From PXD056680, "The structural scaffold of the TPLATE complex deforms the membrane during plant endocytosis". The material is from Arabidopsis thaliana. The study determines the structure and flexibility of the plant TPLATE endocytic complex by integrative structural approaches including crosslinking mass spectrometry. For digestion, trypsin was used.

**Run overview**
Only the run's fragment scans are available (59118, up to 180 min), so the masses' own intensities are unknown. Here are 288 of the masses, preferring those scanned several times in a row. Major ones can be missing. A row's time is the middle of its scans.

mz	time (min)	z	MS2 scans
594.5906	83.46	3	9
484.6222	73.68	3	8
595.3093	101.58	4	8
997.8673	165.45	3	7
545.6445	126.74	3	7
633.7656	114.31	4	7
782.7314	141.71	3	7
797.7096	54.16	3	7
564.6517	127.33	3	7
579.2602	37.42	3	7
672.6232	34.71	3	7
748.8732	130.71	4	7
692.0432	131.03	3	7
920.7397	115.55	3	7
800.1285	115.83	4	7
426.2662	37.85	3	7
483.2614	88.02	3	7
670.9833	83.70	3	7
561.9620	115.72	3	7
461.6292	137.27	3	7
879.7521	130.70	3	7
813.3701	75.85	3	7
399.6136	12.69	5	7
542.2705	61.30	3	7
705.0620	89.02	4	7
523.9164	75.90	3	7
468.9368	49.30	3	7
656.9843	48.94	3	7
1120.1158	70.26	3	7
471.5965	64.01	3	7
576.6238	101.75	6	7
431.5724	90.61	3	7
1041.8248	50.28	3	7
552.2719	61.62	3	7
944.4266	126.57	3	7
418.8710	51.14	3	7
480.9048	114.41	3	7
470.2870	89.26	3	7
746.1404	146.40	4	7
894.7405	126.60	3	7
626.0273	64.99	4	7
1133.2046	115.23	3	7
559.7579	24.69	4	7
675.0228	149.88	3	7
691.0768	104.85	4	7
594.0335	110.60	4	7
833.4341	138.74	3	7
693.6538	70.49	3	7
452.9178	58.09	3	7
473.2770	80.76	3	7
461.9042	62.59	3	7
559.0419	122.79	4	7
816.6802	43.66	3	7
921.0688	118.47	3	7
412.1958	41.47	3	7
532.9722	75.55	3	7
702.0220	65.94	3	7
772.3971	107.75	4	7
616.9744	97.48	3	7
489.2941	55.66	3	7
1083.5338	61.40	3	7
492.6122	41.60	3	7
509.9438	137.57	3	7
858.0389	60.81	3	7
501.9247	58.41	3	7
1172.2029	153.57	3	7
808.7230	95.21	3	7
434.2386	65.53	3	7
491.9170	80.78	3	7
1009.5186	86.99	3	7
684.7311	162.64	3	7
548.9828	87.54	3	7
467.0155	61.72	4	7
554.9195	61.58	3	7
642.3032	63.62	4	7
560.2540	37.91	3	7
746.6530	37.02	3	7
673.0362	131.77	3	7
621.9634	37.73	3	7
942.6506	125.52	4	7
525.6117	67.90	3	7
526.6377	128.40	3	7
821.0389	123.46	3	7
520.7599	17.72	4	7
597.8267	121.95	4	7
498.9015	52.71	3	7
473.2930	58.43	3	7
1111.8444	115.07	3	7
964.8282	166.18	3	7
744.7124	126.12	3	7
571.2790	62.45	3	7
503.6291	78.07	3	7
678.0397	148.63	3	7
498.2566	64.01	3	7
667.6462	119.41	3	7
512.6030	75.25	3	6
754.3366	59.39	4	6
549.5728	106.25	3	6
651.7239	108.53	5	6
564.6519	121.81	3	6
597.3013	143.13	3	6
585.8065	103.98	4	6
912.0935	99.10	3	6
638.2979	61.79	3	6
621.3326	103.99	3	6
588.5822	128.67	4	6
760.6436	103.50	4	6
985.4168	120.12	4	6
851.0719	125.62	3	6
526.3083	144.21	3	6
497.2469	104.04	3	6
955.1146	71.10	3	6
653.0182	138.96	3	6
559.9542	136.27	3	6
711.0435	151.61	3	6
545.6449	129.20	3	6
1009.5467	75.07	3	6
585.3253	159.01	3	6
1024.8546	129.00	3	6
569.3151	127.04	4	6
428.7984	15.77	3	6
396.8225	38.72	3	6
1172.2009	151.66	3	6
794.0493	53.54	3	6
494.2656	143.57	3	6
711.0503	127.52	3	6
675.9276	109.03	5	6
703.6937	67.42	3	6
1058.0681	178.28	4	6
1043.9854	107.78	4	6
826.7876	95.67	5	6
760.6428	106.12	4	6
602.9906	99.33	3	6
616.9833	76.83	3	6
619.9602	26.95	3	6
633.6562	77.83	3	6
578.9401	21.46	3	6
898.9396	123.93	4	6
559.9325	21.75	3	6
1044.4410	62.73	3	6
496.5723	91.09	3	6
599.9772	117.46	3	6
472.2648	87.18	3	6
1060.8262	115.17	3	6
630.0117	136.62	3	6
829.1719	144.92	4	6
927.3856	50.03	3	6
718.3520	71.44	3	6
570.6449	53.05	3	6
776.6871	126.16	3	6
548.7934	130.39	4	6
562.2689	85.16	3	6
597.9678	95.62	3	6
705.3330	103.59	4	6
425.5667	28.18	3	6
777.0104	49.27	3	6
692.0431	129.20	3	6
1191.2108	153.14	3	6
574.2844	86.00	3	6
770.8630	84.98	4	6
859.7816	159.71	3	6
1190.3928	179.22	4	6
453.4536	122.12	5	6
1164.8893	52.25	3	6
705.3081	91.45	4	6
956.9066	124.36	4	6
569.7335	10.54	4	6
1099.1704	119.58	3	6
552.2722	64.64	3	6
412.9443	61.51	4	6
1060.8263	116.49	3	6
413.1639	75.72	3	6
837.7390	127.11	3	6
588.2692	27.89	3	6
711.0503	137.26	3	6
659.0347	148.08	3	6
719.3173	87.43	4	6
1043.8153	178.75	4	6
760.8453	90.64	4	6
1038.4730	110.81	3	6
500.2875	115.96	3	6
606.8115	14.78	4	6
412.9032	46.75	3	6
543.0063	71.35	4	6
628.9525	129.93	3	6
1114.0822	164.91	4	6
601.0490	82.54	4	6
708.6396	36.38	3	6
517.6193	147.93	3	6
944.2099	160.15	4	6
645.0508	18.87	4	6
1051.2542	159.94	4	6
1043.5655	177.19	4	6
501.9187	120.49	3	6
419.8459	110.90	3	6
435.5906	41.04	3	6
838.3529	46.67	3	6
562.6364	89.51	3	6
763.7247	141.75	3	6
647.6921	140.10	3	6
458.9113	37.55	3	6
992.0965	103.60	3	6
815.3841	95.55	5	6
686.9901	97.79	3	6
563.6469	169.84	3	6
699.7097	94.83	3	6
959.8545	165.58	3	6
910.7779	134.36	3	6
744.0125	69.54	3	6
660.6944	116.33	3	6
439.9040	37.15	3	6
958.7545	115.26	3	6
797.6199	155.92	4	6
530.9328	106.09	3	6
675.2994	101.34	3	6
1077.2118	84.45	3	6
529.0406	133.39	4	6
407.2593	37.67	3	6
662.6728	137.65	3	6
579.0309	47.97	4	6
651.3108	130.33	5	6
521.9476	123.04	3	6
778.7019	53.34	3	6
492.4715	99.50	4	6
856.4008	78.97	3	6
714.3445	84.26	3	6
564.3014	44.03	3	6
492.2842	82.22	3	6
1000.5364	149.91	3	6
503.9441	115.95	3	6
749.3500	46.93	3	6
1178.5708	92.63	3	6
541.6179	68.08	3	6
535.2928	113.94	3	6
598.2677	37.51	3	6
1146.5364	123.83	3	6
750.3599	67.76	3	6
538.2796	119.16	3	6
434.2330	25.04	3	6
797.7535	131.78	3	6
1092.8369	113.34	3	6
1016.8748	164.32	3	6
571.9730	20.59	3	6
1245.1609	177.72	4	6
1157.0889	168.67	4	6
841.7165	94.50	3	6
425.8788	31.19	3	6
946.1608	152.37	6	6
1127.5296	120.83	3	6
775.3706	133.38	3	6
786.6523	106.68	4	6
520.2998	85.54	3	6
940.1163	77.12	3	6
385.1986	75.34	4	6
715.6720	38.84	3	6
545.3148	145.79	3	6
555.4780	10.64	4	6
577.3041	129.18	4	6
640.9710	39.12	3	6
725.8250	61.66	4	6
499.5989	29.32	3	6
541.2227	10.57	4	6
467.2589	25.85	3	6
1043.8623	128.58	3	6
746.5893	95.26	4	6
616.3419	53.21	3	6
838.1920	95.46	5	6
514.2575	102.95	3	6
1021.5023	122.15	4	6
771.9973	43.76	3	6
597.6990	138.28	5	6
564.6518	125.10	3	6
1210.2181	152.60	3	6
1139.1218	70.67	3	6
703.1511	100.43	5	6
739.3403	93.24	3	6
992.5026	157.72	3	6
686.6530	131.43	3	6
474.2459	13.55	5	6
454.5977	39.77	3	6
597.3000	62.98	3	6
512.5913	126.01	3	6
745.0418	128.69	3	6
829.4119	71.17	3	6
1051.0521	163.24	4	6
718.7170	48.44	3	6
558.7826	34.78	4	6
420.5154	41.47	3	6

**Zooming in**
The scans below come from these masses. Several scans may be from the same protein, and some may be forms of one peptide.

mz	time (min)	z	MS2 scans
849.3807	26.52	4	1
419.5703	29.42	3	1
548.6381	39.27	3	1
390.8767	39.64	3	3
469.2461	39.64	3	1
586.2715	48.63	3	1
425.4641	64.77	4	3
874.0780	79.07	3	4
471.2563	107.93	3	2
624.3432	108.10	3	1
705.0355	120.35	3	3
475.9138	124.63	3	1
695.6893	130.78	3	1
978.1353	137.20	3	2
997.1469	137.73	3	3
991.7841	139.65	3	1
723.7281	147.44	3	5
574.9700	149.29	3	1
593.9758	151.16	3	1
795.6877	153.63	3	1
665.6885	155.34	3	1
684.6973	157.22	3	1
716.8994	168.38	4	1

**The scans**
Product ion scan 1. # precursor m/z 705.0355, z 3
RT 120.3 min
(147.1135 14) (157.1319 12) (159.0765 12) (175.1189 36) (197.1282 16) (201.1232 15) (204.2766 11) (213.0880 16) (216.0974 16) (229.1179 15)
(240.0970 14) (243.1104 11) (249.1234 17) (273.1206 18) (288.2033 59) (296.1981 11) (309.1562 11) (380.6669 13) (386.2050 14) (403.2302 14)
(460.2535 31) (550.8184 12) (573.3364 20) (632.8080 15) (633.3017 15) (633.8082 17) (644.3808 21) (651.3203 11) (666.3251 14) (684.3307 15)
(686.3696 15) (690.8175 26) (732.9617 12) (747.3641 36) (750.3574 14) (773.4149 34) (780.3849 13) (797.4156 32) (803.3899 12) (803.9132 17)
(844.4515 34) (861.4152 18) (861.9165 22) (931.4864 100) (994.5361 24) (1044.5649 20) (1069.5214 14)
Proposed peptide: EQLNQAISGQISAEAIGDLR - high, 99%
From: Phosphatidylinositol 3-and 4-kinase family protein with FAT domain-containing protein (TRA1A, F4IPJ1)
What each peak is: 175.12 y1, 288.20 y2, 403.23 y3, 460.25 y4, 573.34 y5, 773.41 y7, 844.45 y8, 931.49 y9, 1044.56 y10, 684.33 b6, 797.42 b7, 1069.52 b10, 386.21 y3-NH3, 240.10 b2-H2O, 666.33 b6-H2O, 780.38 b7-NH3, 159.08 int. SA, 201.12 int. IS, 229.12 int. DL, 243.11 int. NQ, 273.12 int. SGQ

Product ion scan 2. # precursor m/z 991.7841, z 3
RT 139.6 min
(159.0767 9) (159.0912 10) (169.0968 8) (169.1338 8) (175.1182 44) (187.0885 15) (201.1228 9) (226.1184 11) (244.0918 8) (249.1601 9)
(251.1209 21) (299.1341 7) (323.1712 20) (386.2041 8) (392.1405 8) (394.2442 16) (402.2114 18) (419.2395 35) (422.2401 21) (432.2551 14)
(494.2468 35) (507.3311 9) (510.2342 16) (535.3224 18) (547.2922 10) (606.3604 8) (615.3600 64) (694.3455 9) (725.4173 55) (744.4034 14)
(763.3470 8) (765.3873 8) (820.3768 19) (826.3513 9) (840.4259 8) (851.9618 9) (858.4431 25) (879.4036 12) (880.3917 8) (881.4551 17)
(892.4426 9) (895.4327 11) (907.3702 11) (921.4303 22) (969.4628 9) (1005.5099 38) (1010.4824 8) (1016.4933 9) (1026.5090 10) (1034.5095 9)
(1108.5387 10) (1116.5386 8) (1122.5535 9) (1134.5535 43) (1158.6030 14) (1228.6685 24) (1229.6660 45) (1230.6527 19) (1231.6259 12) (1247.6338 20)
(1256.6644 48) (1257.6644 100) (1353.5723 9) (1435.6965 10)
Proposed peptide: MFQTDFHPAYDANGMIEFNEPVPFR - fairly high, 90%
From: Phosphatidylinositol 3-and 4-kinase family protein with FAT domain-containing protein (TRA1A, F4IPJ1)
What each peak is: 175.12 y1, 419.24 y3, 615.36 y5, 744.40 y6, 858.44 y7, 1005.51 y8, 1134.55 y9, 1247.63 y10, 1435.70 y12, 907.37 b7, 402.21 y3-NH3, 840.43 y7-H2O, 1116.54 y9-H2O, 251.12 a2

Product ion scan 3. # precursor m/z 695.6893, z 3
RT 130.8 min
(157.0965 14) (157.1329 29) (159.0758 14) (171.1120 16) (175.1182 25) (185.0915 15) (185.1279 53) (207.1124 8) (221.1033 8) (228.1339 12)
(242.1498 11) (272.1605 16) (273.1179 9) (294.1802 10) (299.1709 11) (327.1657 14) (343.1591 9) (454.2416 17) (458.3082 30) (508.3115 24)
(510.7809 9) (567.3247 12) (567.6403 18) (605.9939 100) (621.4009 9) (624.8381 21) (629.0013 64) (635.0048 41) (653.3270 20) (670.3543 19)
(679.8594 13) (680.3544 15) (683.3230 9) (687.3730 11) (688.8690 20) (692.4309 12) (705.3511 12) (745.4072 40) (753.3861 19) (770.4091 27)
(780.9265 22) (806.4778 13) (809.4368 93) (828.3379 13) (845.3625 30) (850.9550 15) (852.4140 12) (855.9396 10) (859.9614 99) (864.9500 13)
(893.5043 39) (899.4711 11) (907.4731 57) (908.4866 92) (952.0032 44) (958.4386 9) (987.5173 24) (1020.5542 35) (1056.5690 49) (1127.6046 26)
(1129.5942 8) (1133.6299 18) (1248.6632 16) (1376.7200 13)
Proposed peptide: LNDTESANIAYSNAITLFK - high, 99%
From: Phosphatidylinositol 3-and 4-kinase family protein with FAT domain-containing protein (TRA1A, F4IPJ1)
What each peak is: 294.18 y2, 508.31 y4, 621.40 y5, 692.43 y6, 806.48 y7, 893.50 y8, 1056.57 y9, 1127.60 y10, 228.13 b2, 343.16 b3, 845.36 b8, 958.44 b9, 828.34 b8-NH3

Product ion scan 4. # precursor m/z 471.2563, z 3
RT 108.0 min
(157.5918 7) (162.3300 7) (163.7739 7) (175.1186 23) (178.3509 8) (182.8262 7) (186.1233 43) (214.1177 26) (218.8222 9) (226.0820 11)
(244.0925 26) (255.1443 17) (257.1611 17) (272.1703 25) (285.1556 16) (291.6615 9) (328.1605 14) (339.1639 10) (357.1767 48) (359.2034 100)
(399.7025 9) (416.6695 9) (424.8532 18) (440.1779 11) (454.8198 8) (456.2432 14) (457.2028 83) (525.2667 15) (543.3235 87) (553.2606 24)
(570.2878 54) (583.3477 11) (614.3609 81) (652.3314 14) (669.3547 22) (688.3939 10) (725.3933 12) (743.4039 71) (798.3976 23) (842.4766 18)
Proposed peptide: (cam)-GVNELVEAALSPR - low, 60% / other - low, 40%
From: Phosphatidylinositol 3-and 4-kinase family protein with FAT domain-containing protein (TRA1A, F4IPJ1), if the peptide is right
What each peak is: 175.12 y1, 272.17 y2, 359.20 y3, 543.32 y5, 614.36 y6, 743.40 y7, 842.48 y8, 214.12 b2, 328.16 b3, 457.20 b4, 570.29 b5, 669.35 b6, 798.40 b7, 255.14 y2-NH3, 725.39 y7-H2O, 440.18 b4-NH3, 553.26 b5-NH3, 652.33 b6-NH3, 186.12 a2, 226.08 int. NE-H2O, 244.09 int. NE, 339.16 int. NEL-H2O, 357.18 int. NEL, 456.24 int. VNEL

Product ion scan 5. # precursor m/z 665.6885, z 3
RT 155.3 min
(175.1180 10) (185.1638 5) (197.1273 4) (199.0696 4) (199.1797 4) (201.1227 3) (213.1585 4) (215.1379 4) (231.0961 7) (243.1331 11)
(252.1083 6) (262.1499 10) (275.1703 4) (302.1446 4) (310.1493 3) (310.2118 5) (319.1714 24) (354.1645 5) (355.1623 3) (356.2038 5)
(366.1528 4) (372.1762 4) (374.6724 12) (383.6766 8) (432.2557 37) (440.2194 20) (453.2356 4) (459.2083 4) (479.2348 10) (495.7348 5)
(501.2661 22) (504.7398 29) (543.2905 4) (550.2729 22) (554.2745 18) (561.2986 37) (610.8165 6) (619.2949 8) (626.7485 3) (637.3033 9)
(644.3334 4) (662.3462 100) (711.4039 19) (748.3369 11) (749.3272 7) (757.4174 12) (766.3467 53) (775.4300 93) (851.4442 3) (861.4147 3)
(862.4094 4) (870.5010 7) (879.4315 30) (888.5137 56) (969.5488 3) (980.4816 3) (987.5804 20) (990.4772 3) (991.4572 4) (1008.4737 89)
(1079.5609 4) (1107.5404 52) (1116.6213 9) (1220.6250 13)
Proposed peptide: HNNLASELEVLLTEIGSR - high, 99%
From: Phosphatidylinositol 3-and 4-kinase family protein with FAT domain-containing protein (TRA1A, F4IPJ1)
What each peak is: 175.12 y1, 262.15 y2, 319.17 y3, 432.26 y4, 561.30 y5, 662.35 y6, 775.43 y7, 888.51 y8, 987.58 y9, 1116.62 y10, 252.11 b2, 366.15 b3, 479.23 b4, 550.27 b5, 637.30 b6, 766.35 b7, 383.68 b7++, 879.43 b8, 440.22 b8++, 1008.47 b9, 504.74 b9++, 1107.54 b10, 554.27 b10++, 1220.63 b11, 610.82 b11++, 302.14 y3-NH3, 543.29 y5-H2O, 644.33 y6-H2O, 757.42 y7-H2O, 870.50 y8-H2O, 619.29 b6-H2O, 310.15 b6-H2O++, 748.34 b7-H2O, 749.33 b7-NH3, 374.67 b7-H2O++, 861.41 b8-H2O, 862.41 b8-NH3, 495.73 b9-H2O++, 980.48 a9, 185.16 int. VL-CO, 197.13 int. LT-H2O, 213.16 int. VL, 215.14 int. LT, 231.10 int. TE, 243.13 int. EL, 354.16 int. ELE-H2O, 372.18 int. ELE, 459.21 int. SELE

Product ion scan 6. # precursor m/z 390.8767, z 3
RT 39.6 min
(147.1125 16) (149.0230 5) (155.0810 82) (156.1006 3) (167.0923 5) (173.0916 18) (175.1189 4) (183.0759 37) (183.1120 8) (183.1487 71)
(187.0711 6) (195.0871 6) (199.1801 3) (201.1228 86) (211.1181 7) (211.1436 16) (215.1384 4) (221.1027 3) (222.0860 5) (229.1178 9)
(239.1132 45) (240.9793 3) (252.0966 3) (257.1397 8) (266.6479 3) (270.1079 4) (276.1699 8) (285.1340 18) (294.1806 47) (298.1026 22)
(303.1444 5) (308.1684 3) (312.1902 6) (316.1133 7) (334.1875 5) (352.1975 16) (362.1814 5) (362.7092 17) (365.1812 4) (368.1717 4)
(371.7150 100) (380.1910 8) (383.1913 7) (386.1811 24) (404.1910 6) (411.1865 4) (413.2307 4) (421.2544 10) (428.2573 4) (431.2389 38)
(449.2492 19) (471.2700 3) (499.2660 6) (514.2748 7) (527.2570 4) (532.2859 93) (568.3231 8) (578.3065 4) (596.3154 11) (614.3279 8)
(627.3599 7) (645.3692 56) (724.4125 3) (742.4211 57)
Proposed peptide: EADLPITHFK - high, 99%
From: Phosphatidylinositol 3-and 4-kinase family protein with FAT domain-containing protein (TRA1A, F4IPJ1)
What each peak is: 147.11 y1, 294.18 y2, 431.24 y3, 532.29 y4, 266.65 y4++, 645.37 y5, 742.42 y6, 371.72 y6++, 428.26 y7++, 316.11 b3, 276.17 y2-H2O, 413.23 y3-H2O, 514.27 y4-H2O, 627.36 y5-H2O, 724.41 y6-H2O, 362.71 y6-H2O++, 183.08 b2-H2O, 298.10 b3-H2O, 411.19 b4-H2O, 173.09 a2, 183.15 int. LP-CO, 187.07 int. AD, 201.12 int. DL-CO, 211.12 int. TH-CO, 211.14 int. LP, 215.14 int. IT, 221.10 int. TH-H2O, 229.12 int. DL, 239.11 int. TH, 257.14 int. HF-CO, 285.13 int. HF, 312.19 int. PIT, 334.19 int. ITH-H2O, 352.20 int. ITH, 368.17 int. THF-H2O, 386.18 int. THF, 449.25 int. PITH, 499.27 int. ITHF, 596.32 int. PITHF

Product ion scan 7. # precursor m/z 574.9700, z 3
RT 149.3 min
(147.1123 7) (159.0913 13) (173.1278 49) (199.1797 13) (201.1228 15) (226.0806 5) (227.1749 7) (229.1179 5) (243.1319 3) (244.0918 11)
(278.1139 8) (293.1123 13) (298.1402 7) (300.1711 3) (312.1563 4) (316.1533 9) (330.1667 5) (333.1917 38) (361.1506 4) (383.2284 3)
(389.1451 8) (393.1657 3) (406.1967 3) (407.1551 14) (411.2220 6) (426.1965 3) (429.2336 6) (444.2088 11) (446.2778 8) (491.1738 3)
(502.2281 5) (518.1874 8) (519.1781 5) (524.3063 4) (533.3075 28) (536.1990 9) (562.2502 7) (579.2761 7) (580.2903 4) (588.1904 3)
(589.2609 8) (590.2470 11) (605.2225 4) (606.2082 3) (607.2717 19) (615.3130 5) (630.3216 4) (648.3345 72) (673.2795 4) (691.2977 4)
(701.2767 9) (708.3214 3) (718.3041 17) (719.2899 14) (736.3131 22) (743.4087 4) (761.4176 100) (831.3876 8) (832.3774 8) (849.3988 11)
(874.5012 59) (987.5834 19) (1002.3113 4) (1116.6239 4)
Proposed peptide: SIENYEILLDSLWK - high, 99%
From: Phosphatidylinositol 3-and 4-kinase family protein with FAT domain-containing protein (TRA1A, F4IPJ1)
What each peak is: 147.11 y1, 333.19 y2, 446.28 y3, 533.31 y4, 648.33 y5, 761.42 y6, 874.50 y7, 987.58 y8, 1116.62 y9, 201.12 b2, 330.17 b3, 444.21 b4, 607.27 b5, 736.31 b6, 849.40 b7, 630.32 y5-H2O, 743.41 y6-H2O, 312.16 b3-H2O, 426.20 b4-H2O, 589.26 b5-H2O, 590.25 b5-NH3, 718.30 b6-H2O, 719.29 b6-NH3, 831.39 b7-H2O, 832.38 b7-NH3, 173.13 a2, 579.28 a5, 708.32 a6, 199.18 int. IL-CO, 226.08 int. EN-H2O, 227.17 int. IL, 229.12 int. LD, 243.13 int. IE, 244.09 int. EN, 278.11 int. NY, 293.11 int. YE, 300.17 int. LW, 389.15 int. ENY-H2O, 406.20 int. YEI, 407.16 int. ENY, 429.23 int. LLDS, 502.23 int. DSLW, 536.20 int. ENYE, 159.09 imm W

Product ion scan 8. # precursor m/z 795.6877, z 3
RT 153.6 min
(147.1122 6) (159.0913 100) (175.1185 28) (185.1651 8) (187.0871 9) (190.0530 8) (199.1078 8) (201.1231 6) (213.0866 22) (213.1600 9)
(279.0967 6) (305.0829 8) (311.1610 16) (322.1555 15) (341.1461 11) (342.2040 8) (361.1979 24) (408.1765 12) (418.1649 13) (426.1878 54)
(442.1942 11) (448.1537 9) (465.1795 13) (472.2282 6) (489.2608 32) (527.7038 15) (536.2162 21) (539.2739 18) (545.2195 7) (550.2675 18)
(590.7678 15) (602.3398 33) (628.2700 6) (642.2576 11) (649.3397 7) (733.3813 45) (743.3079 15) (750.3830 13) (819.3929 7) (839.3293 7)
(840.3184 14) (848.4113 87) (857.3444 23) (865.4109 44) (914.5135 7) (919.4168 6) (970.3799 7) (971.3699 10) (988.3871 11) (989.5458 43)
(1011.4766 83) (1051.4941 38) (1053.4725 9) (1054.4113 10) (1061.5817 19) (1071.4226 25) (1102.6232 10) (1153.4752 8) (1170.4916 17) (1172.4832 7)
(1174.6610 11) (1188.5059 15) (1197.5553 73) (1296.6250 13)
Proposed peptide: TPNEWDNMTVWYDMLQWR - high, 99%
From: Phosphatidylinositol 3-and 4-kinase family protein with FAT domain-containing protein (TRA1A, F4IPJ1)
What each peak is: 175.12 y1, 361.20 y2, 489.26 y3, 602.34 y4, 733.38 y5, 848.41 y6, 1011.48 y7, 1197.56 y8, 1296.63 y9, 199.11 b2, 442.19 b4, 628.27 b5, 743.31 b6, 857.34 b7, 988.39 b8, 1188.51 b10, 472.23 y3-NH3, 590.77 y8-NH3++, 839.33 b7-H2O, 840.32 b7-NH3, 970.38 b8-H2O, 971.37 b8-NH3, 1071.42 b9-H2O, 1170.49 b10-H2O, 201.12 int. TV, 279.10 int. YD, 341.15 int. PNE, 465.18 int. WYD, 550.27 int. TVWY, 642.26 int. PNEWD, 159.09 imm W

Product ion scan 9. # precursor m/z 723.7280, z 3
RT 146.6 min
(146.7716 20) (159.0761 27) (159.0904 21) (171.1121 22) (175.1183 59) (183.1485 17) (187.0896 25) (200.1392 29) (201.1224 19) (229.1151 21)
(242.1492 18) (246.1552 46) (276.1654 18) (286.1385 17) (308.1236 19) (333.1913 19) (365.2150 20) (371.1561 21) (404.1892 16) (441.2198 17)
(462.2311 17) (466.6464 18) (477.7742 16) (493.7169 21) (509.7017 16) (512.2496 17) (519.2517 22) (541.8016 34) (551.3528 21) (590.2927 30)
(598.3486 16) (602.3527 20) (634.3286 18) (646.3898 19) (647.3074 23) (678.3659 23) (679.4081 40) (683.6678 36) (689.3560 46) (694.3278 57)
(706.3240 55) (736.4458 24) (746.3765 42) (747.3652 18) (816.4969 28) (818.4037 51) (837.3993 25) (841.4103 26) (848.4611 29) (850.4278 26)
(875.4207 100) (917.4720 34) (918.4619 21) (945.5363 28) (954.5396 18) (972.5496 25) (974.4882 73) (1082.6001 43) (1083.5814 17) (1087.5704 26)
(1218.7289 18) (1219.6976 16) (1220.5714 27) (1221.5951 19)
Proposed peptide: VPLLQQFQQLVEVQE(cam)SAR - low, 45% / VPLLQQFQQLVE(cam)VQESAR - very low, 25% / other - very low, 30%
The site of the modification is ambiguous.
From: Phosphatidylinositol 3-and 4-kinase family protein with FAT domain-containing protein (TRA1A, F4IPJ1), if the peptide is right
What each peak is (best match): 175.12 y1, 246.16 y2, 333.19 y3, 519.25 y4, 647.31 y5, 746.38 y6, 875.42 y7, 974.49 y8, 1087.57 y9, 551.35 b5, 679.41 b6, 954.54 b8, 1082.60 b9, 404.19 int. QQF

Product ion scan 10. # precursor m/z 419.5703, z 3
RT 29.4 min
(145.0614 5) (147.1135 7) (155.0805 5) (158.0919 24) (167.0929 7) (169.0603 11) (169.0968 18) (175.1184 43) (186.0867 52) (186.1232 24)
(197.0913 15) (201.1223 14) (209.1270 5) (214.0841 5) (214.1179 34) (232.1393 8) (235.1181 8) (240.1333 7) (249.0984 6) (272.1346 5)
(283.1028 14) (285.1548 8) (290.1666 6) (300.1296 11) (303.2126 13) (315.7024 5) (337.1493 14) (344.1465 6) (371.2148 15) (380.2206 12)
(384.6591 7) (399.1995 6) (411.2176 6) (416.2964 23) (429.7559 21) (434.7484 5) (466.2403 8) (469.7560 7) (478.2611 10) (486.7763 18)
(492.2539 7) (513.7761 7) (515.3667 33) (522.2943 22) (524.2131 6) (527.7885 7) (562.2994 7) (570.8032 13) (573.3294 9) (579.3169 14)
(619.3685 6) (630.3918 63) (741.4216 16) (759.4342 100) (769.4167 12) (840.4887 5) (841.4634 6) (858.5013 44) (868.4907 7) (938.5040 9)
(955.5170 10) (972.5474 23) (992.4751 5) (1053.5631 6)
Proposed peptide: VNANVEDVIKR - high, 99%
From: Phosphatidylinositol 3-and 4-kinase family protein with FAT domain-containing protein (TRA1A, F4IPJ1)
What each peak is: 175.12 y1, 303.21 y2, 416.30 y3, 515.37 y4, 630.39 y5, 315.70 y5++, 759.43 y6, 380.22 y6++, 858.50 y7, 429.76 y7++, 972.55 y8, 486.78 y8++, 522.29 y9++, 579.32 y10++, 214.12 b2, 285.15 b3, 399.20 b4, 158.09 y1-NH3, 741.42 y6-H2O, 371.21 y6-H2O++, 840.49 y7-H2O, 955.52 y8-NH3, 478.26 y8-NH3++, 513.78 y9-NH3++, 570.80 y10-NH3++, 197.09 b2-NH3, 186.12 a2, 186.09 int. NA, 300.13 int. NAN, 344.15 int. VED

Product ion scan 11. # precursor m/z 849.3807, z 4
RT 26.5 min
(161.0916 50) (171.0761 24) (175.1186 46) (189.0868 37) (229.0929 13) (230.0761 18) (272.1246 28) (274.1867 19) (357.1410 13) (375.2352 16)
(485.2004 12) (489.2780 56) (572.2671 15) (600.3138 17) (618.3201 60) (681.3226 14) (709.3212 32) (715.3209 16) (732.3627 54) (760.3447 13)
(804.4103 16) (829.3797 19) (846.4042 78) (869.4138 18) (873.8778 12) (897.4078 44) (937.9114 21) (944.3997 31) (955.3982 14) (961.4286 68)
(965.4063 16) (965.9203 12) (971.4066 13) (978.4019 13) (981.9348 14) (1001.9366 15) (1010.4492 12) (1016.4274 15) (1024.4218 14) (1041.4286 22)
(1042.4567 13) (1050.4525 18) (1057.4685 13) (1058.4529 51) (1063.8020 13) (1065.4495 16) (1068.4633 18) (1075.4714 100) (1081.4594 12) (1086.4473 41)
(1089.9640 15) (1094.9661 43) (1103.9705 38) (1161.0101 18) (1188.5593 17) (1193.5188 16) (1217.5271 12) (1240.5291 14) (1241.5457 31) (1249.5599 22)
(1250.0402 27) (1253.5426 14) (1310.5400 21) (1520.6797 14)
Proposed peptide: STTENNLHPGSDQPMHQSSSAINDNNENTVR - high, 99%
From: Phosphatidylinositol 3-and 4-kinase family protein with FAT domain-containing protein (TRA1A, F4IPJ1)
What each peak is: 175.12 y1, 274.19 y2, 375.24 y3, 489.28 y4, 618.32 y5, 732.36 y6, 846.40 y7, 961.43 y8, 1075.47 y9, 1188.56 y10, 1520.68 y14, 1249.56 y23++, 189.09 b2, 760.34 b7, 897.41 b8, 1253.54 b12, 873.88 b16++, 937.91 b17++, 1068.46 b20++, 1103.97 b21++, 1217.53 b23++, 600.31 y5-H2O, 829.38 y7-NH3, 944.40 y8-NH3, 1057.47 y9-H2O, 1058.45 y9-NH3, 1240.53 y23-H2O++, 171.08 b2-H2O, 272.12 b3-H2O, 1016.43 b19-NH3++, 1094.97 b21-H2O++, 161.09 a2, 869.41 a8, 229.09 int. NN, 230.08 int. ND, 357.14 int. PGSD, 485.20 int. PGSDQ

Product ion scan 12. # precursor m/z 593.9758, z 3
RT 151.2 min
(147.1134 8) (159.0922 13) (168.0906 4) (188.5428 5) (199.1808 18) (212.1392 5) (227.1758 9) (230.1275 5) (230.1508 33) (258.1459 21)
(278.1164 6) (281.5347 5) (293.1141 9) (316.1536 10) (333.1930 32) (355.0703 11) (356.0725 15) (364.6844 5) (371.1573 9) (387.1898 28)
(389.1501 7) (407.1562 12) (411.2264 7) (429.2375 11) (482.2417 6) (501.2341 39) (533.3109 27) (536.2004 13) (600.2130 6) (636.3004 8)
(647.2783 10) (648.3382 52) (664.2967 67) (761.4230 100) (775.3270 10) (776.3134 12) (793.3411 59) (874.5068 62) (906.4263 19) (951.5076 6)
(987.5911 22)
Compared with scan 7, the neutral mass is about 57.02 Da heavier. The peaks in common include that scan's y1, y2, y4, y5, y6, y7 and y8. Moved by the same mass: scan 7's b2 to 258.15, b3 to 387.19, b4 to 501.23, b5 to 664.30, b6 to 793.34.
Proposed peptide: (cam)-SIENYEILLDSLWK - medium, 75% / other - very low, 25%
From: Phosphatidylinositol 3-and 4-kinase family protein with FAT domain-containing protein (TRA1A, F4IPJ1), if the peptide is right
What each peak is: 147.11 y1, 333.19 y2, 533.31 y4, 648.34 y5, 761.42 y6, 874.51 y7, 987.59 y8, 258.15 b2, 387.19 b3, 501.23 b4, 664.30 b5, 793.34 b6, 906.43 b7, 775.33 b6-H2O, 776.31 b6-NH3, 230.15 a2, 636.30 a5, 199.18 int. IL-CO, 227.18 int. IL, 278.12 int. NY, 293.11 int. YE, 316.15 int. LDS, 389.15 int. ENY-H2O, 407.16 int. ENY, 429.24 int. LLDS, 536.20 int. ENYE, 159.09 imm W

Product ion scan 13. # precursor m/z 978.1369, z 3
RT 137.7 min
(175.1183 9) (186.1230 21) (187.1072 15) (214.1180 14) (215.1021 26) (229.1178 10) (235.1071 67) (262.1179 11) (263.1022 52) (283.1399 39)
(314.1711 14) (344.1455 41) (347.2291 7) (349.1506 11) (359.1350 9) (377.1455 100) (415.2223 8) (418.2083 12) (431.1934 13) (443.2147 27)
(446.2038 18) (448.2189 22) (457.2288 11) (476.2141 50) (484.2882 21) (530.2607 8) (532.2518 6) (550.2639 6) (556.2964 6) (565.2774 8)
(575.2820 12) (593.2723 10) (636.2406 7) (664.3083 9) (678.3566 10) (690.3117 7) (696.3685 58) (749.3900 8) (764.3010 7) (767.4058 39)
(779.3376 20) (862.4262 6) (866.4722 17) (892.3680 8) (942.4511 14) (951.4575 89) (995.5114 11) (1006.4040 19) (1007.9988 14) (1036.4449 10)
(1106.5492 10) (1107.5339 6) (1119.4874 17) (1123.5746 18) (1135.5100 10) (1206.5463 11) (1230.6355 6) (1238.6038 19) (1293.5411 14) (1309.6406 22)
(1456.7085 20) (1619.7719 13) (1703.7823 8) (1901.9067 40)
Proposed peptide: DFNVVDVEIPGQYFADQEVAPDHTVK - high, 99%
From: Phosphatidylinositol 3-and 4-kinase family protein with FAT domain-containing protein (TRA1A, F4IPJ1)
What each peak is: 347.23 y3, 484.29 y4, 696.37 y6, 767.41 y7, 866.47 y8, 995.51 y9, 1123.57 y10, 1238.60 y11, 1309.64 y12, 1456.71 y13, 1619.77 y14, 1901.91 y17, 951.46 y17++, 1008.00 y18++, 263.10 b2, 377.15 b3, 476.21 b4, 575.28 b5, 690.31 b6, 678.36 y6-H2O, 749.39 y7-H2O, 1106.55 y10-NH3, 942.45 y17-H2O++, 359.14 b3-H2O, 235.11 a2, 349.15 a3, 448.22 a4, 186.12 int. NV-CO, 187.11 int. VD-CO, 214.12 int. NV, 215.10 int. VD, 229.12 int. VE, 262.12 int. FN, 283.14 int. PGQ, 314.17 int. VVD, 344.15 int. DVE, 443.21 int. VDVE, 446.20 int. PGQY, 457.23 int. DVEI, 550.26 int. PDHTV, 593.27 int. PGQYF, 664.31 int. PGQYFA

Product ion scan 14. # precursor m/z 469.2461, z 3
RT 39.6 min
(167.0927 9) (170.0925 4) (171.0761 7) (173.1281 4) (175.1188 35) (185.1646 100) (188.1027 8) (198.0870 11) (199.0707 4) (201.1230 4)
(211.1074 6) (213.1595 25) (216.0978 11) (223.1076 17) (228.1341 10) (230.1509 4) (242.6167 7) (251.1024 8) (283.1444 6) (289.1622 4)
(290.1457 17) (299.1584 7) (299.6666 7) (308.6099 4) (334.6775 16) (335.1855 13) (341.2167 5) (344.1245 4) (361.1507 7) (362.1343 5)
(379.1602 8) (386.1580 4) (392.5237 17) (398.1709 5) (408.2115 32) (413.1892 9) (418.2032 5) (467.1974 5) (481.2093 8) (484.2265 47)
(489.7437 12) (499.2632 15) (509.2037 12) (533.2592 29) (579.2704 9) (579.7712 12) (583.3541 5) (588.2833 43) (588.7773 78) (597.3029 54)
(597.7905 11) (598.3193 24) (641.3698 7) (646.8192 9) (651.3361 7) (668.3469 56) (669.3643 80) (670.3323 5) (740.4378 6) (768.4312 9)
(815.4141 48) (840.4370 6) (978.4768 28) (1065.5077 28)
Proposed peptide: LVQSYFALH(cam)DR - fairly high, 90%
From: Phosphatidylinositol 3-and 4-kinase family protein with FAT domain-containing protein (TRA1A, F4IPJ1)
What each peak is: 175.12 y1, 290.15 y2, 484.23 y3, 242.62 y3++, 299.16 y4++, 668.35 y5, 334.68 y5++, 815.41 y6, 408.21 y6++, 978.48 y7, 489.74 y7++, 1065.51 y8, 533.26 y8++, 646.82 y10++, 213.16 b2, 341.22 b3, 467.20 y3-NH3, 588.28 y9-H2O++, 588.78 y9-NH3++, 185.16 a2, 188.10 int. QS-CO, 198.09 int. QS-H2O, 216.10 int. QS, 223.11 int. SY-CO, 228.13 int. VQ, 251.10 int. SY, 361.15 int. QSY-H2O, 379.16 int. QSY, 398.17 int. SYF

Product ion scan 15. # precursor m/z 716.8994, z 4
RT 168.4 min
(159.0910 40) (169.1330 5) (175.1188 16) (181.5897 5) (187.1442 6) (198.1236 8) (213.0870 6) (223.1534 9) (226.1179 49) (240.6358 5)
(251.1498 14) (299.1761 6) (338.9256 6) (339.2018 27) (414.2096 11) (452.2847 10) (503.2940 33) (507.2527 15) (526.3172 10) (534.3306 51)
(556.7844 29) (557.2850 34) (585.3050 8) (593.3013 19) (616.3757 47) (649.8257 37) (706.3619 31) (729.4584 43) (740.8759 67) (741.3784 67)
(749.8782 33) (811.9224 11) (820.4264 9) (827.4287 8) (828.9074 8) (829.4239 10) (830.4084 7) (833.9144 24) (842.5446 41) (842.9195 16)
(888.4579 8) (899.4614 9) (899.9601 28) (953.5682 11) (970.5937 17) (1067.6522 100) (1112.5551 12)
Proposed peptide: HLDQVPHWVWLSWIPQLLISLQR - low, 50% / HLDQVPHWVWLSWIPQLLLSLQR - low, 50%
The I/L forms fit the peaks equally well.
From: Phosphatidylinositol 3-and 4-kinase family protein with FAT domain-containing protein (TRA1A, F4IPJ1)
What each peak is (best match): 175.12 y1, 503.29 y4, 616.38 y5, 729.46 y6, 842.54 y7, 970.59 y8, 1067.65 y9, 534.33 y9++, 251.15 b2, 593.30 b5, 414.21 b7++, 507.25 b8++, 1112.56 b9, 556.78 b9++, 649.83 b10++, 706.36 b11++, 749.88 b12++, 842.92 b13++, 899.46 b14++, 953.57 y8-NH3, 740.88 b12-H2O++, 833.91 b13-H2O++, 223.15 a2, 198.12 int. PQ-CO, 226.12 int. PQ, 339.20 int. IPQ, 452.28 int. IPQL, 159.09 imm W, 557.29 b9++ iso1, 741.38 b12-H2O++ iso1

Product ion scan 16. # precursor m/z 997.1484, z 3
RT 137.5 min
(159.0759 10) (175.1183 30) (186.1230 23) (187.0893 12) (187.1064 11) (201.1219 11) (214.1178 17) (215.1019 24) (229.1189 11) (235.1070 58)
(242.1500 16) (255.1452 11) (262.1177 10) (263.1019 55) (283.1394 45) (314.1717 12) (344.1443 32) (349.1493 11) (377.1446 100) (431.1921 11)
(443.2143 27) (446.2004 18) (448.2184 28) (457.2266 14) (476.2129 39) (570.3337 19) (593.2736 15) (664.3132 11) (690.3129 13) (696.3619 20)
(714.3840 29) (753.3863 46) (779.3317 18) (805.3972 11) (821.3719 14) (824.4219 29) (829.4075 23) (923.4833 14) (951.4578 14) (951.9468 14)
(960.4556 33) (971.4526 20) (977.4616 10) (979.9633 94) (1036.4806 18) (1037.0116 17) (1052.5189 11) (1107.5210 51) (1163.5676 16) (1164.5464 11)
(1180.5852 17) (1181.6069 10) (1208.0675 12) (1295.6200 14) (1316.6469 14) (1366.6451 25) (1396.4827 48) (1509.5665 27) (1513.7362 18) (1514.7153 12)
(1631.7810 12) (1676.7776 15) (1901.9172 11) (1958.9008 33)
Against scan 13, the neutral mass is about 57.03 Da heavier. The peaks in common include scan 13's b2, b3, b4 and b6. Moved by the same mass: scan 13's y6 to 753.39, y7 to 824.42, y10 to 1180.59, y11 to 1295.62, y12 to 1366.65.
Proposed peptide: DFNVVDVEIPGQYFADQEVAPDH(cam)TVK - low, 60% / DFNVVDVEIPGQYFADQEVAPDHTVK(cam) - very low, 10% / DFNVVDVEIPGQYFADQEVAPD(cam)HTVK - very low, 5% / other - very low, 25%
The site of the modification is ambiguous.
From: Phosphatidylinositol 3-and 4-kinase family protein with FAT domain-containing protein (TRA1A, F4IPJ1), if the peptide is right
What each peak is (best match): 753.39 y6, 824.42 y7, 923.48 y8, 1052.52 y9, 1180.59 y10, 1295.62 y11, 1366.65 y12, 1513.74 y13, 1676.78 y14, 1958.90 y17, 979.96 y17++, 1208.07 y21++, 263.10 b2, 377.14 b3, 476.21 b4, 690.31 b6, 1163.57 y10-NH3, 971.45 y17-NH3++, 235.11 a2, 349.15 a3, 448.22 a4, 186.12 int. NV-CO, 187.11 int. VD-CO, 201.12 int. TV, 214.12 int. NV, 215.10 int. VD, 229.12 int. VE, 262.12 int. FN, 283.14 int. PGQ, 314.17 int. VVD, 344.14 int. DVE, 443.21 int. VDVE, 446.20 int. PGQY, 457.23 int. DVEI, 593.27 int. PGQYF

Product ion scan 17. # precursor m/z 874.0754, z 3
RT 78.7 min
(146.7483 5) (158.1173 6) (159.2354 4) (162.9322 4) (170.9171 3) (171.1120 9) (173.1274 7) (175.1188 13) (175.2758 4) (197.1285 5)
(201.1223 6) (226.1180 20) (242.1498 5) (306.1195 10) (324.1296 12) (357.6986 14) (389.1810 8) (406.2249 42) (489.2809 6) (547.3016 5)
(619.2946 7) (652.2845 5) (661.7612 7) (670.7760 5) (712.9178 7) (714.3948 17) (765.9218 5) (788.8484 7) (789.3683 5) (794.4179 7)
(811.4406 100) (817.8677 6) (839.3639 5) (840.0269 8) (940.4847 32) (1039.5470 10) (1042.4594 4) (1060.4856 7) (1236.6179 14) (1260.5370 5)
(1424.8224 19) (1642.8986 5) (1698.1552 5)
Proposed peptide: GIAPQYFSEEDENTVEPPQSVQR - fairly high, 90%
From: Phosphatidylinositol 3-and 4-kinase family protein with FAT domain-containing protein (TRA1A, F4IPJ1)
What each peak is: 175.12 y1, 489.28 y4, 714.39 y6, 357.70 y6++, 811.44 y7, 406.22 y7++, 940.48 y8, 1039.55 y9, 171.11 b2, 242.15 b3, 794.42 y7-NH3, 173.13 int. TV-CO, 201.12 int. TV, 226.12 int. PQ, 389.18 int. PQY

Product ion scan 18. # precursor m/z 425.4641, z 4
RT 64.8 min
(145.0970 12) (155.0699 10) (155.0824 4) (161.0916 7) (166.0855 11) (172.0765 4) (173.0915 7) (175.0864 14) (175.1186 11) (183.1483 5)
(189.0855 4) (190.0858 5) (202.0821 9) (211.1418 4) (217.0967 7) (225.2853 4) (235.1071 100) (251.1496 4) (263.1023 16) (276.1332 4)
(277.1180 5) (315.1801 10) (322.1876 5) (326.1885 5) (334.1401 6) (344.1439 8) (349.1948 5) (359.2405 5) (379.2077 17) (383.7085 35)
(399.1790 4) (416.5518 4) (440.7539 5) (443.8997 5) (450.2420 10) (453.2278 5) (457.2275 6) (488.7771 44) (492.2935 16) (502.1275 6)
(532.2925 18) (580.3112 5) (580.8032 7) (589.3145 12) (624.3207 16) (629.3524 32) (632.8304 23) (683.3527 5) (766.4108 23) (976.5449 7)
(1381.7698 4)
Proposed peptide: DFATSNSPLHHLGFR - high, 99%
From: Phosphatidylinositol 3-and 4-kinase family protein with FAT domain-containing protein (TRA1A, F4IPJ1)
What each peak is: 175.12 y1, 322.19 y2, 379.21 y3, 492.29 y4, 629.35 y5, 315.18 y5++, 766.41 y6, 383.71 y6++, 976.54 y8, 488.78 y8++, 326.19 y8+++, 532.29 y9++, 589.31 y10++, 632.83 y11++, 683.35 y12++, 263.10 b2, 334.14 b3, 580.31 y10-H2O++, 580.80 y10-NH3++, 624.32 y11-NH3++, 235.11 a2, 145.10 int. AT-CO, 155.08 int. AT-H2O, 161.09 int. TS-CO, 173.09 int. AT, 183.15 int. PL-CO, 189.09 int. TS, 202.08 int. SN, 211.14 int. PL, 251.15 int. LH

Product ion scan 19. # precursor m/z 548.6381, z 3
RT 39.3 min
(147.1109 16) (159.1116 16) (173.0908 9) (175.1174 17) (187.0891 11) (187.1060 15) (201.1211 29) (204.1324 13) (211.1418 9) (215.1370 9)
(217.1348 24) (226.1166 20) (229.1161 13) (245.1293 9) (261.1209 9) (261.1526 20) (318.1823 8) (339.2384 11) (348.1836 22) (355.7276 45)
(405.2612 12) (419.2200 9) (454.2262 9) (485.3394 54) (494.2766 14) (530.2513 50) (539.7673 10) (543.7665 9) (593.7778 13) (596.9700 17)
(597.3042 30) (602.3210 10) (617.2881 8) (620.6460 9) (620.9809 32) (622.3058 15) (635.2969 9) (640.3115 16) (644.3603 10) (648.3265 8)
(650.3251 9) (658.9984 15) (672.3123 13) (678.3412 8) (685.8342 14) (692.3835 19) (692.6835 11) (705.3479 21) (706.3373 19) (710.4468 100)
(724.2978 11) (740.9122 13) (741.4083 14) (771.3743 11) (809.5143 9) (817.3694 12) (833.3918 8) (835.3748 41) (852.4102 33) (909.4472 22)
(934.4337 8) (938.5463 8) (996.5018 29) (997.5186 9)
Proposed peptide: YPTATTAEVPQPLKK - high, 99%
From: Phosphatidylinositol 3-and 4-kinase family protein with FAT domain-containing protein (TRA1A, F4IPJ1)
What each peak is: 147.11 y1, 485.34 y4, 710.45 y6, 355.73 y6++, 809.51 y7, 405.26 y7++, 938.55 y8, 692.38 y13++, 740.91 y14++, 494.28 y14+++, 261.12 b2, 635.30 b6, 706.34 b7, 835.37 b8, 934.43 b9, 617.29 b6-H2O, 817.37 b8-H2O, 678.34 a7, 454.23 int. EVPQ, 741.41 y14++ iso1

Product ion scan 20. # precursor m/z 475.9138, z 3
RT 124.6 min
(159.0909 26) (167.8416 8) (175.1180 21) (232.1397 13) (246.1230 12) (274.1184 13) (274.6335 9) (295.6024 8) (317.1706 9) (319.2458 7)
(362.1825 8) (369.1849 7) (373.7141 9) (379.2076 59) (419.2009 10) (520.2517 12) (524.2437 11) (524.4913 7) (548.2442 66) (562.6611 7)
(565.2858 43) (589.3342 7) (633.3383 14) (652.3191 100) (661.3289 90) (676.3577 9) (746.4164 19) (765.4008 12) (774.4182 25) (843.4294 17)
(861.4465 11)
Proposed peptide: FRDELLSWFGR - high, 99%
From: Phosphatidylinositol 3-and 4-kinase family protein with FAT domain-containing protein (TRA1A, F4IPJ1)
What each peak is: 175.12 y1, 232.14 y2, 379.21 y3, 565.29 y4, 652.32 y5, 765.40 y6, 419.20 b3, 548.24 b4, 661.33 b5, 774.42 b6, 861.45 b7, 362.18 y3-NH3, 274.63 y4-NH3++, 843.43 b7-H2O, 520.25 a4, 746.42 a6, 246.12 int. SW-CO, 274.12 int. SW, 159.09 imm W

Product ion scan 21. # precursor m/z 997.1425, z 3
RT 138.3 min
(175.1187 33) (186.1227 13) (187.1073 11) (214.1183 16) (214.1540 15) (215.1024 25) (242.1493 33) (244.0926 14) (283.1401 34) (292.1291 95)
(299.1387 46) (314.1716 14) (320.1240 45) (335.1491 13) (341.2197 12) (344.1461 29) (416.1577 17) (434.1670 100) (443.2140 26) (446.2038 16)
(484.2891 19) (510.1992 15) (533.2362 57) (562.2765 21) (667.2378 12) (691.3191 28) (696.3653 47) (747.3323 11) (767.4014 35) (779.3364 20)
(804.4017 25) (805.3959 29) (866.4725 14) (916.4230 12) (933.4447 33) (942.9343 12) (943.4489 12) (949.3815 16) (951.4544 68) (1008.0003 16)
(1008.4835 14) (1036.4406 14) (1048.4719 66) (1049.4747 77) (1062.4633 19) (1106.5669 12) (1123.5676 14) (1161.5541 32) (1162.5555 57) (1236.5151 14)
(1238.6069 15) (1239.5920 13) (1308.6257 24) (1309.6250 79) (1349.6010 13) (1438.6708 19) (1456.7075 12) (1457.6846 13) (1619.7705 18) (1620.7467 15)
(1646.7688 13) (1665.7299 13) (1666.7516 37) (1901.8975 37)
Compared with scan 13, the neutral mass is about 57.02 Da heavier. The peaks in common include that scan's y10, y11, y12, y13, y14, y17, y17++ and y18++. Moved by the same mass: scan 13's b2 to 320.12, b3 to 434.17, b4 to 533.24, b6 to 747.33.
Proposed peptide: (cam)-DFNVVDVEIPGQYFADQEVAPDHTVK - medium, 65% / D(cam)FNVVDVEIPGQYFADQEVAPDHTVK - very low, 10% / other - very low, 25%
The site of the modification is ambiguous.
From: Phosphatidylinositol 3-and 4-kinase family protein with FAT domain-containing protein (TRA1A, F4IPJ1), if the peptide is right
What each peak is (best match): 484.29 y4, 696.37 y6, 767.40 y7, 866.47 y8, 1123.57 y10, 1238.61 y11, 1309.63 y12, 1456.71 y13, 1619.77 y14, 1901.90 y17, 951.45 y17++, 1008.00 y18++, 320.12 b2, 434.17 b3, 533.24 b4, 747.33 b6, 942.93 y17-NH3++, 416.16 b3-H2O, 292.13 a2, 186.12 int. NV-CO, 187.11 int. VD-CO, 214.12 int. NV, 215.10 int. VD, 244.09 int. DQ, 283.14 int. PGQ, 314.17 int. VVD, 344.15 int. DVE, 443.21 int. VDVE, 446.20 int. PGQY

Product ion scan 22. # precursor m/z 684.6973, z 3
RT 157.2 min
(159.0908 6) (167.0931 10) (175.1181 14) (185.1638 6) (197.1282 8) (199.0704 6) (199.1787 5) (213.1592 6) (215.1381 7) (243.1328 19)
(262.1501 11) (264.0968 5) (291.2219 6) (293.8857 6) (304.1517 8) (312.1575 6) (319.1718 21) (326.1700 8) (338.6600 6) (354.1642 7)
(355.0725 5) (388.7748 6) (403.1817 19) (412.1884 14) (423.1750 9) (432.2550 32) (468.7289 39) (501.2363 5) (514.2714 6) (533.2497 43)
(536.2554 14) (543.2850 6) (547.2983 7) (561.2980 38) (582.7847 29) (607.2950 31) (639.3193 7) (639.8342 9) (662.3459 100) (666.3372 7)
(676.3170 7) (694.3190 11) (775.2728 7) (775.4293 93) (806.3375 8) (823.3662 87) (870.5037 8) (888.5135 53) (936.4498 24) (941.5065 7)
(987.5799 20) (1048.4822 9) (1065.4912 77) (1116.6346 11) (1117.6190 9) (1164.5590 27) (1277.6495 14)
Against scan 5, the neutral mass is about 57.03 Da heavier. The peaks in common include scan 5's y2, y3, y4, y5, y6, y7, y8 and y9. Moved by the same mass: scan 5's b3 to 423.18, b4 to 536.26, b5 to 607.30, b6 to 694.32, b7 to 823.37.
Proposed peptide: H(cam)NNLASELEVLLTEIGSR - low, 60% / (cam)-HNNLASELEVLLTEIGSR - very low, 10% / other - very low, 30%
The site of the modification is ambiguous.
From: Phosphatidylinositol 3-and 4-kinase family protein with FAT domain-containing protein (TRA1A, F4IPJ1), if the peptide is right
What each peak is (best match): 175.12 y1, 262.15 y2, 319.17 y3, 432.26 y4, 561.30 y5, 662.35 y6, 775.43 y7, 888.51 y8, 987.58 y9, 423.18 b3, 536.26 b4, 607.30 b5, 304.15 b5++, 694.32 b6, 823.37 b7, 412.19 b7++, 936.45 b8, 468.73 b8++, 1065.49 b9, 533.25 b9++, 1164.56 b10, 582.78 b10++, 1277.65 b11, 639.32 b11++, 543.29 y5-H2O, 870.50 y8-H2O, 676.32 b6-H2O, 338.66 b6-H2O++, 806.34 b7-NH3, 403.18 b7-H2O++, 167.09 a1, 185.16 int. VL-CO, 197.13 int. LT-H2O, 213.16 int. VL, 215.14 int. LT, 243.13 int. EL

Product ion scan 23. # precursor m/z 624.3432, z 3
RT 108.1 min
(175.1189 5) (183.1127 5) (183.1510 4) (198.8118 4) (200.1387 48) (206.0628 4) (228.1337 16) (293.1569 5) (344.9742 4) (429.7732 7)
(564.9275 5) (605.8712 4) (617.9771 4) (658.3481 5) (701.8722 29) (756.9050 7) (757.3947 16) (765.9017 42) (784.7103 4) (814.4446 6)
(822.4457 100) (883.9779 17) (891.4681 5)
Proposed peptide: NILQSNVEDRFPAVLR - fairly high, 90%
From: Phosphatidylinositol 3-and 4-kinase family protein with FAT domain-containing protein (TRA1A, F4IPJ1)
What each peak is: 175.12 y1, 429.77 y7++, 658.35 y11++, 701.87 y12++, 765.90 y13++, 822.45 y14++, 228.13 b2, 756.91 y13-H2O++, 757.39 y13-NH3++, 200.14 a2

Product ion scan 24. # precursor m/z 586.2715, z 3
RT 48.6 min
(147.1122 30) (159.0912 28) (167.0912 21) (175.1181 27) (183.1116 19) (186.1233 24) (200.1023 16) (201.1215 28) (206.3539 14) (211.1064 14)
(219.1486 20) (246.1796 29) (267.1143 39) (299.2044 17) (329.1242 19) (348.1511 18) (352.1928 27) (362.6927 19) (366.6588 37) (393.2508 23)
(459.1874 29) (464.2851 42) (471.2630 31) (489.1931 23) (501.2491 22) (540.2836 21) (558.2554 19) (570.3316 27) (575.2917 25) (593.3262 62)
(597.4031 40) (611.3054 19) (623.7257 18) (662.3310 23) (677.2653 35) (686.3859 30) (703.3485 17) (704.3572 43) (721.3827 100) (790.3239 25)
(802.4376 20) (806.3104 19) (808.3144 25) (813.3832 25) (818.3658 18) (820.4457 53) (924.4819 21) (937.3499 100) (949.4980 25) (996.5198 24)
Proposed peptide: MYGHSTMEVQEAFVK - high, 99%
From: Phosphatidylinositol 3-and 4-kinase family protein with FAT domain-containing protein (TRA1A, F4IPJ1)
What each peak is: 147.11 y1, 246.18 y2, 393.25 y3, 464.29 y4, 593.33 y5, 721.38 y6, 820.45 y7, 949.50 y8, 703.35 y12++, 813.38 y14++, 489.19 b4, 677.27 b6, 808.31 b7, 937.35 b8, 704.36 y6-NH3, 352.19 y6-H2O++, 802.44 y7-H2O, 267.11 a2, 348.15 int. EAF

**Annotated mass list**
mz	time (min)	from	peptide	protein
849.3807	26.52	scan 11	STTENNLHPGSDQPMHQSSSAINDNNENTVR	TRA1A
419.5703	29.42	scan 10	VNANVEDVIKR	TRA1A
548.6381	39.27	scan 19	YPTATTAEVPQPLKK	TRA1A
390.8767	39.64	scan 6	EADLPITHFK	TRA1A
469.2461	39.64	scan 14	LVQSYFALH(cam)DR	TRA1A
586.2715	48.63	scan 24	MYGHSTMEVQEAFVK	TRA1A
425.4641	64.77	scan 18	DFATSNSPLHHLGFR	TRA1A
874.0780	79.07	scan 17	GIAPQYFSEEDENTVEPPQSVQR	TRA1A
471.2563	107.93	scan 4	(cam)-GVNELVEAALSPR (uncertain)	TRA1A, if the peptide is right
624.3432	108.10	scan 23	NILQSNVEDRFPAVLR	TRA1A
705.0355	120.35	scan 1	EQLNQAISGQISAEAIGDLR	TRA1A
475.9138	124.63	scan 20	FRDELLSWFGR	TRA1A
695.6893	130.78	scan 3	LNDTESANIAYSNAITLFK	TRA1A
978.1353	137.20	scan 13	DFNVVDVEIPGQYFADQEVAPDHTVK	TRA1A
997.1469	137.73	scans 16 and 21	(cam)-DFNVVDVEIPGQYFADQEVAPDHTVK (uncertain)	TRA1A, if the peptide is right
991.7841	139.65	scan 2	MFQTDFHPAYDANGMIEFNEPVPFR	TRA1A
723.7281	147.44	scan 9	VPLLQQFQQLVEVQE(cam)SAR (only a guess)	TRA1A, if the peptide is right
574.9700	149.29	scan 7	SIENYEILLDSLWK	TRA1A
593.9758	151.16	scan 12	(cam)-SIENYEILLDSLWK (uncertain)	TRA1A, if the peptide is right
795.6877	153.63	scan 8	TPNEWDNMTVWYDMLQWR	TRA1A
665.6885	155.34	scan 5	HNNLASELEVLLTEIGSR	TRA1A
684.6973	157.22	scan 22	H(cam)NNLASELEVLLTEIGSR (uncertain)	TRA1A, if the peptide is right
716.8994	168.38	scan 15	HLDQVPHWVWLSWIPQLLISLQR (I or L uncertain)	TRA1A

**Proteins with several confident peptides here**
- Scans 1, 2, 3, 5, 6, 7, 8, 10, 11, 13, 14, 15, 17, 18, 19, 20, 23 and 24: 18 peptides of Phosphatidylinositol 3-and 4-kinase family protein with FAT domain-containing protein (TRA1A, F4IPJ1). These scans cover residues 2781-2794, 2819-2829, 2919-2936, 2949-2963, 2992-3006, 3055-3073, 3144-3166, 3262-3292, 3320-3337, 3360-3374, 3431-3446, 3456-3481, 3592-3621, 3692-3716, 3762-3772, 3797-3807 and 3810-3832 of its 3858 residues. Scans 4, 9, 12, 16, 21 and 22 may belong here too.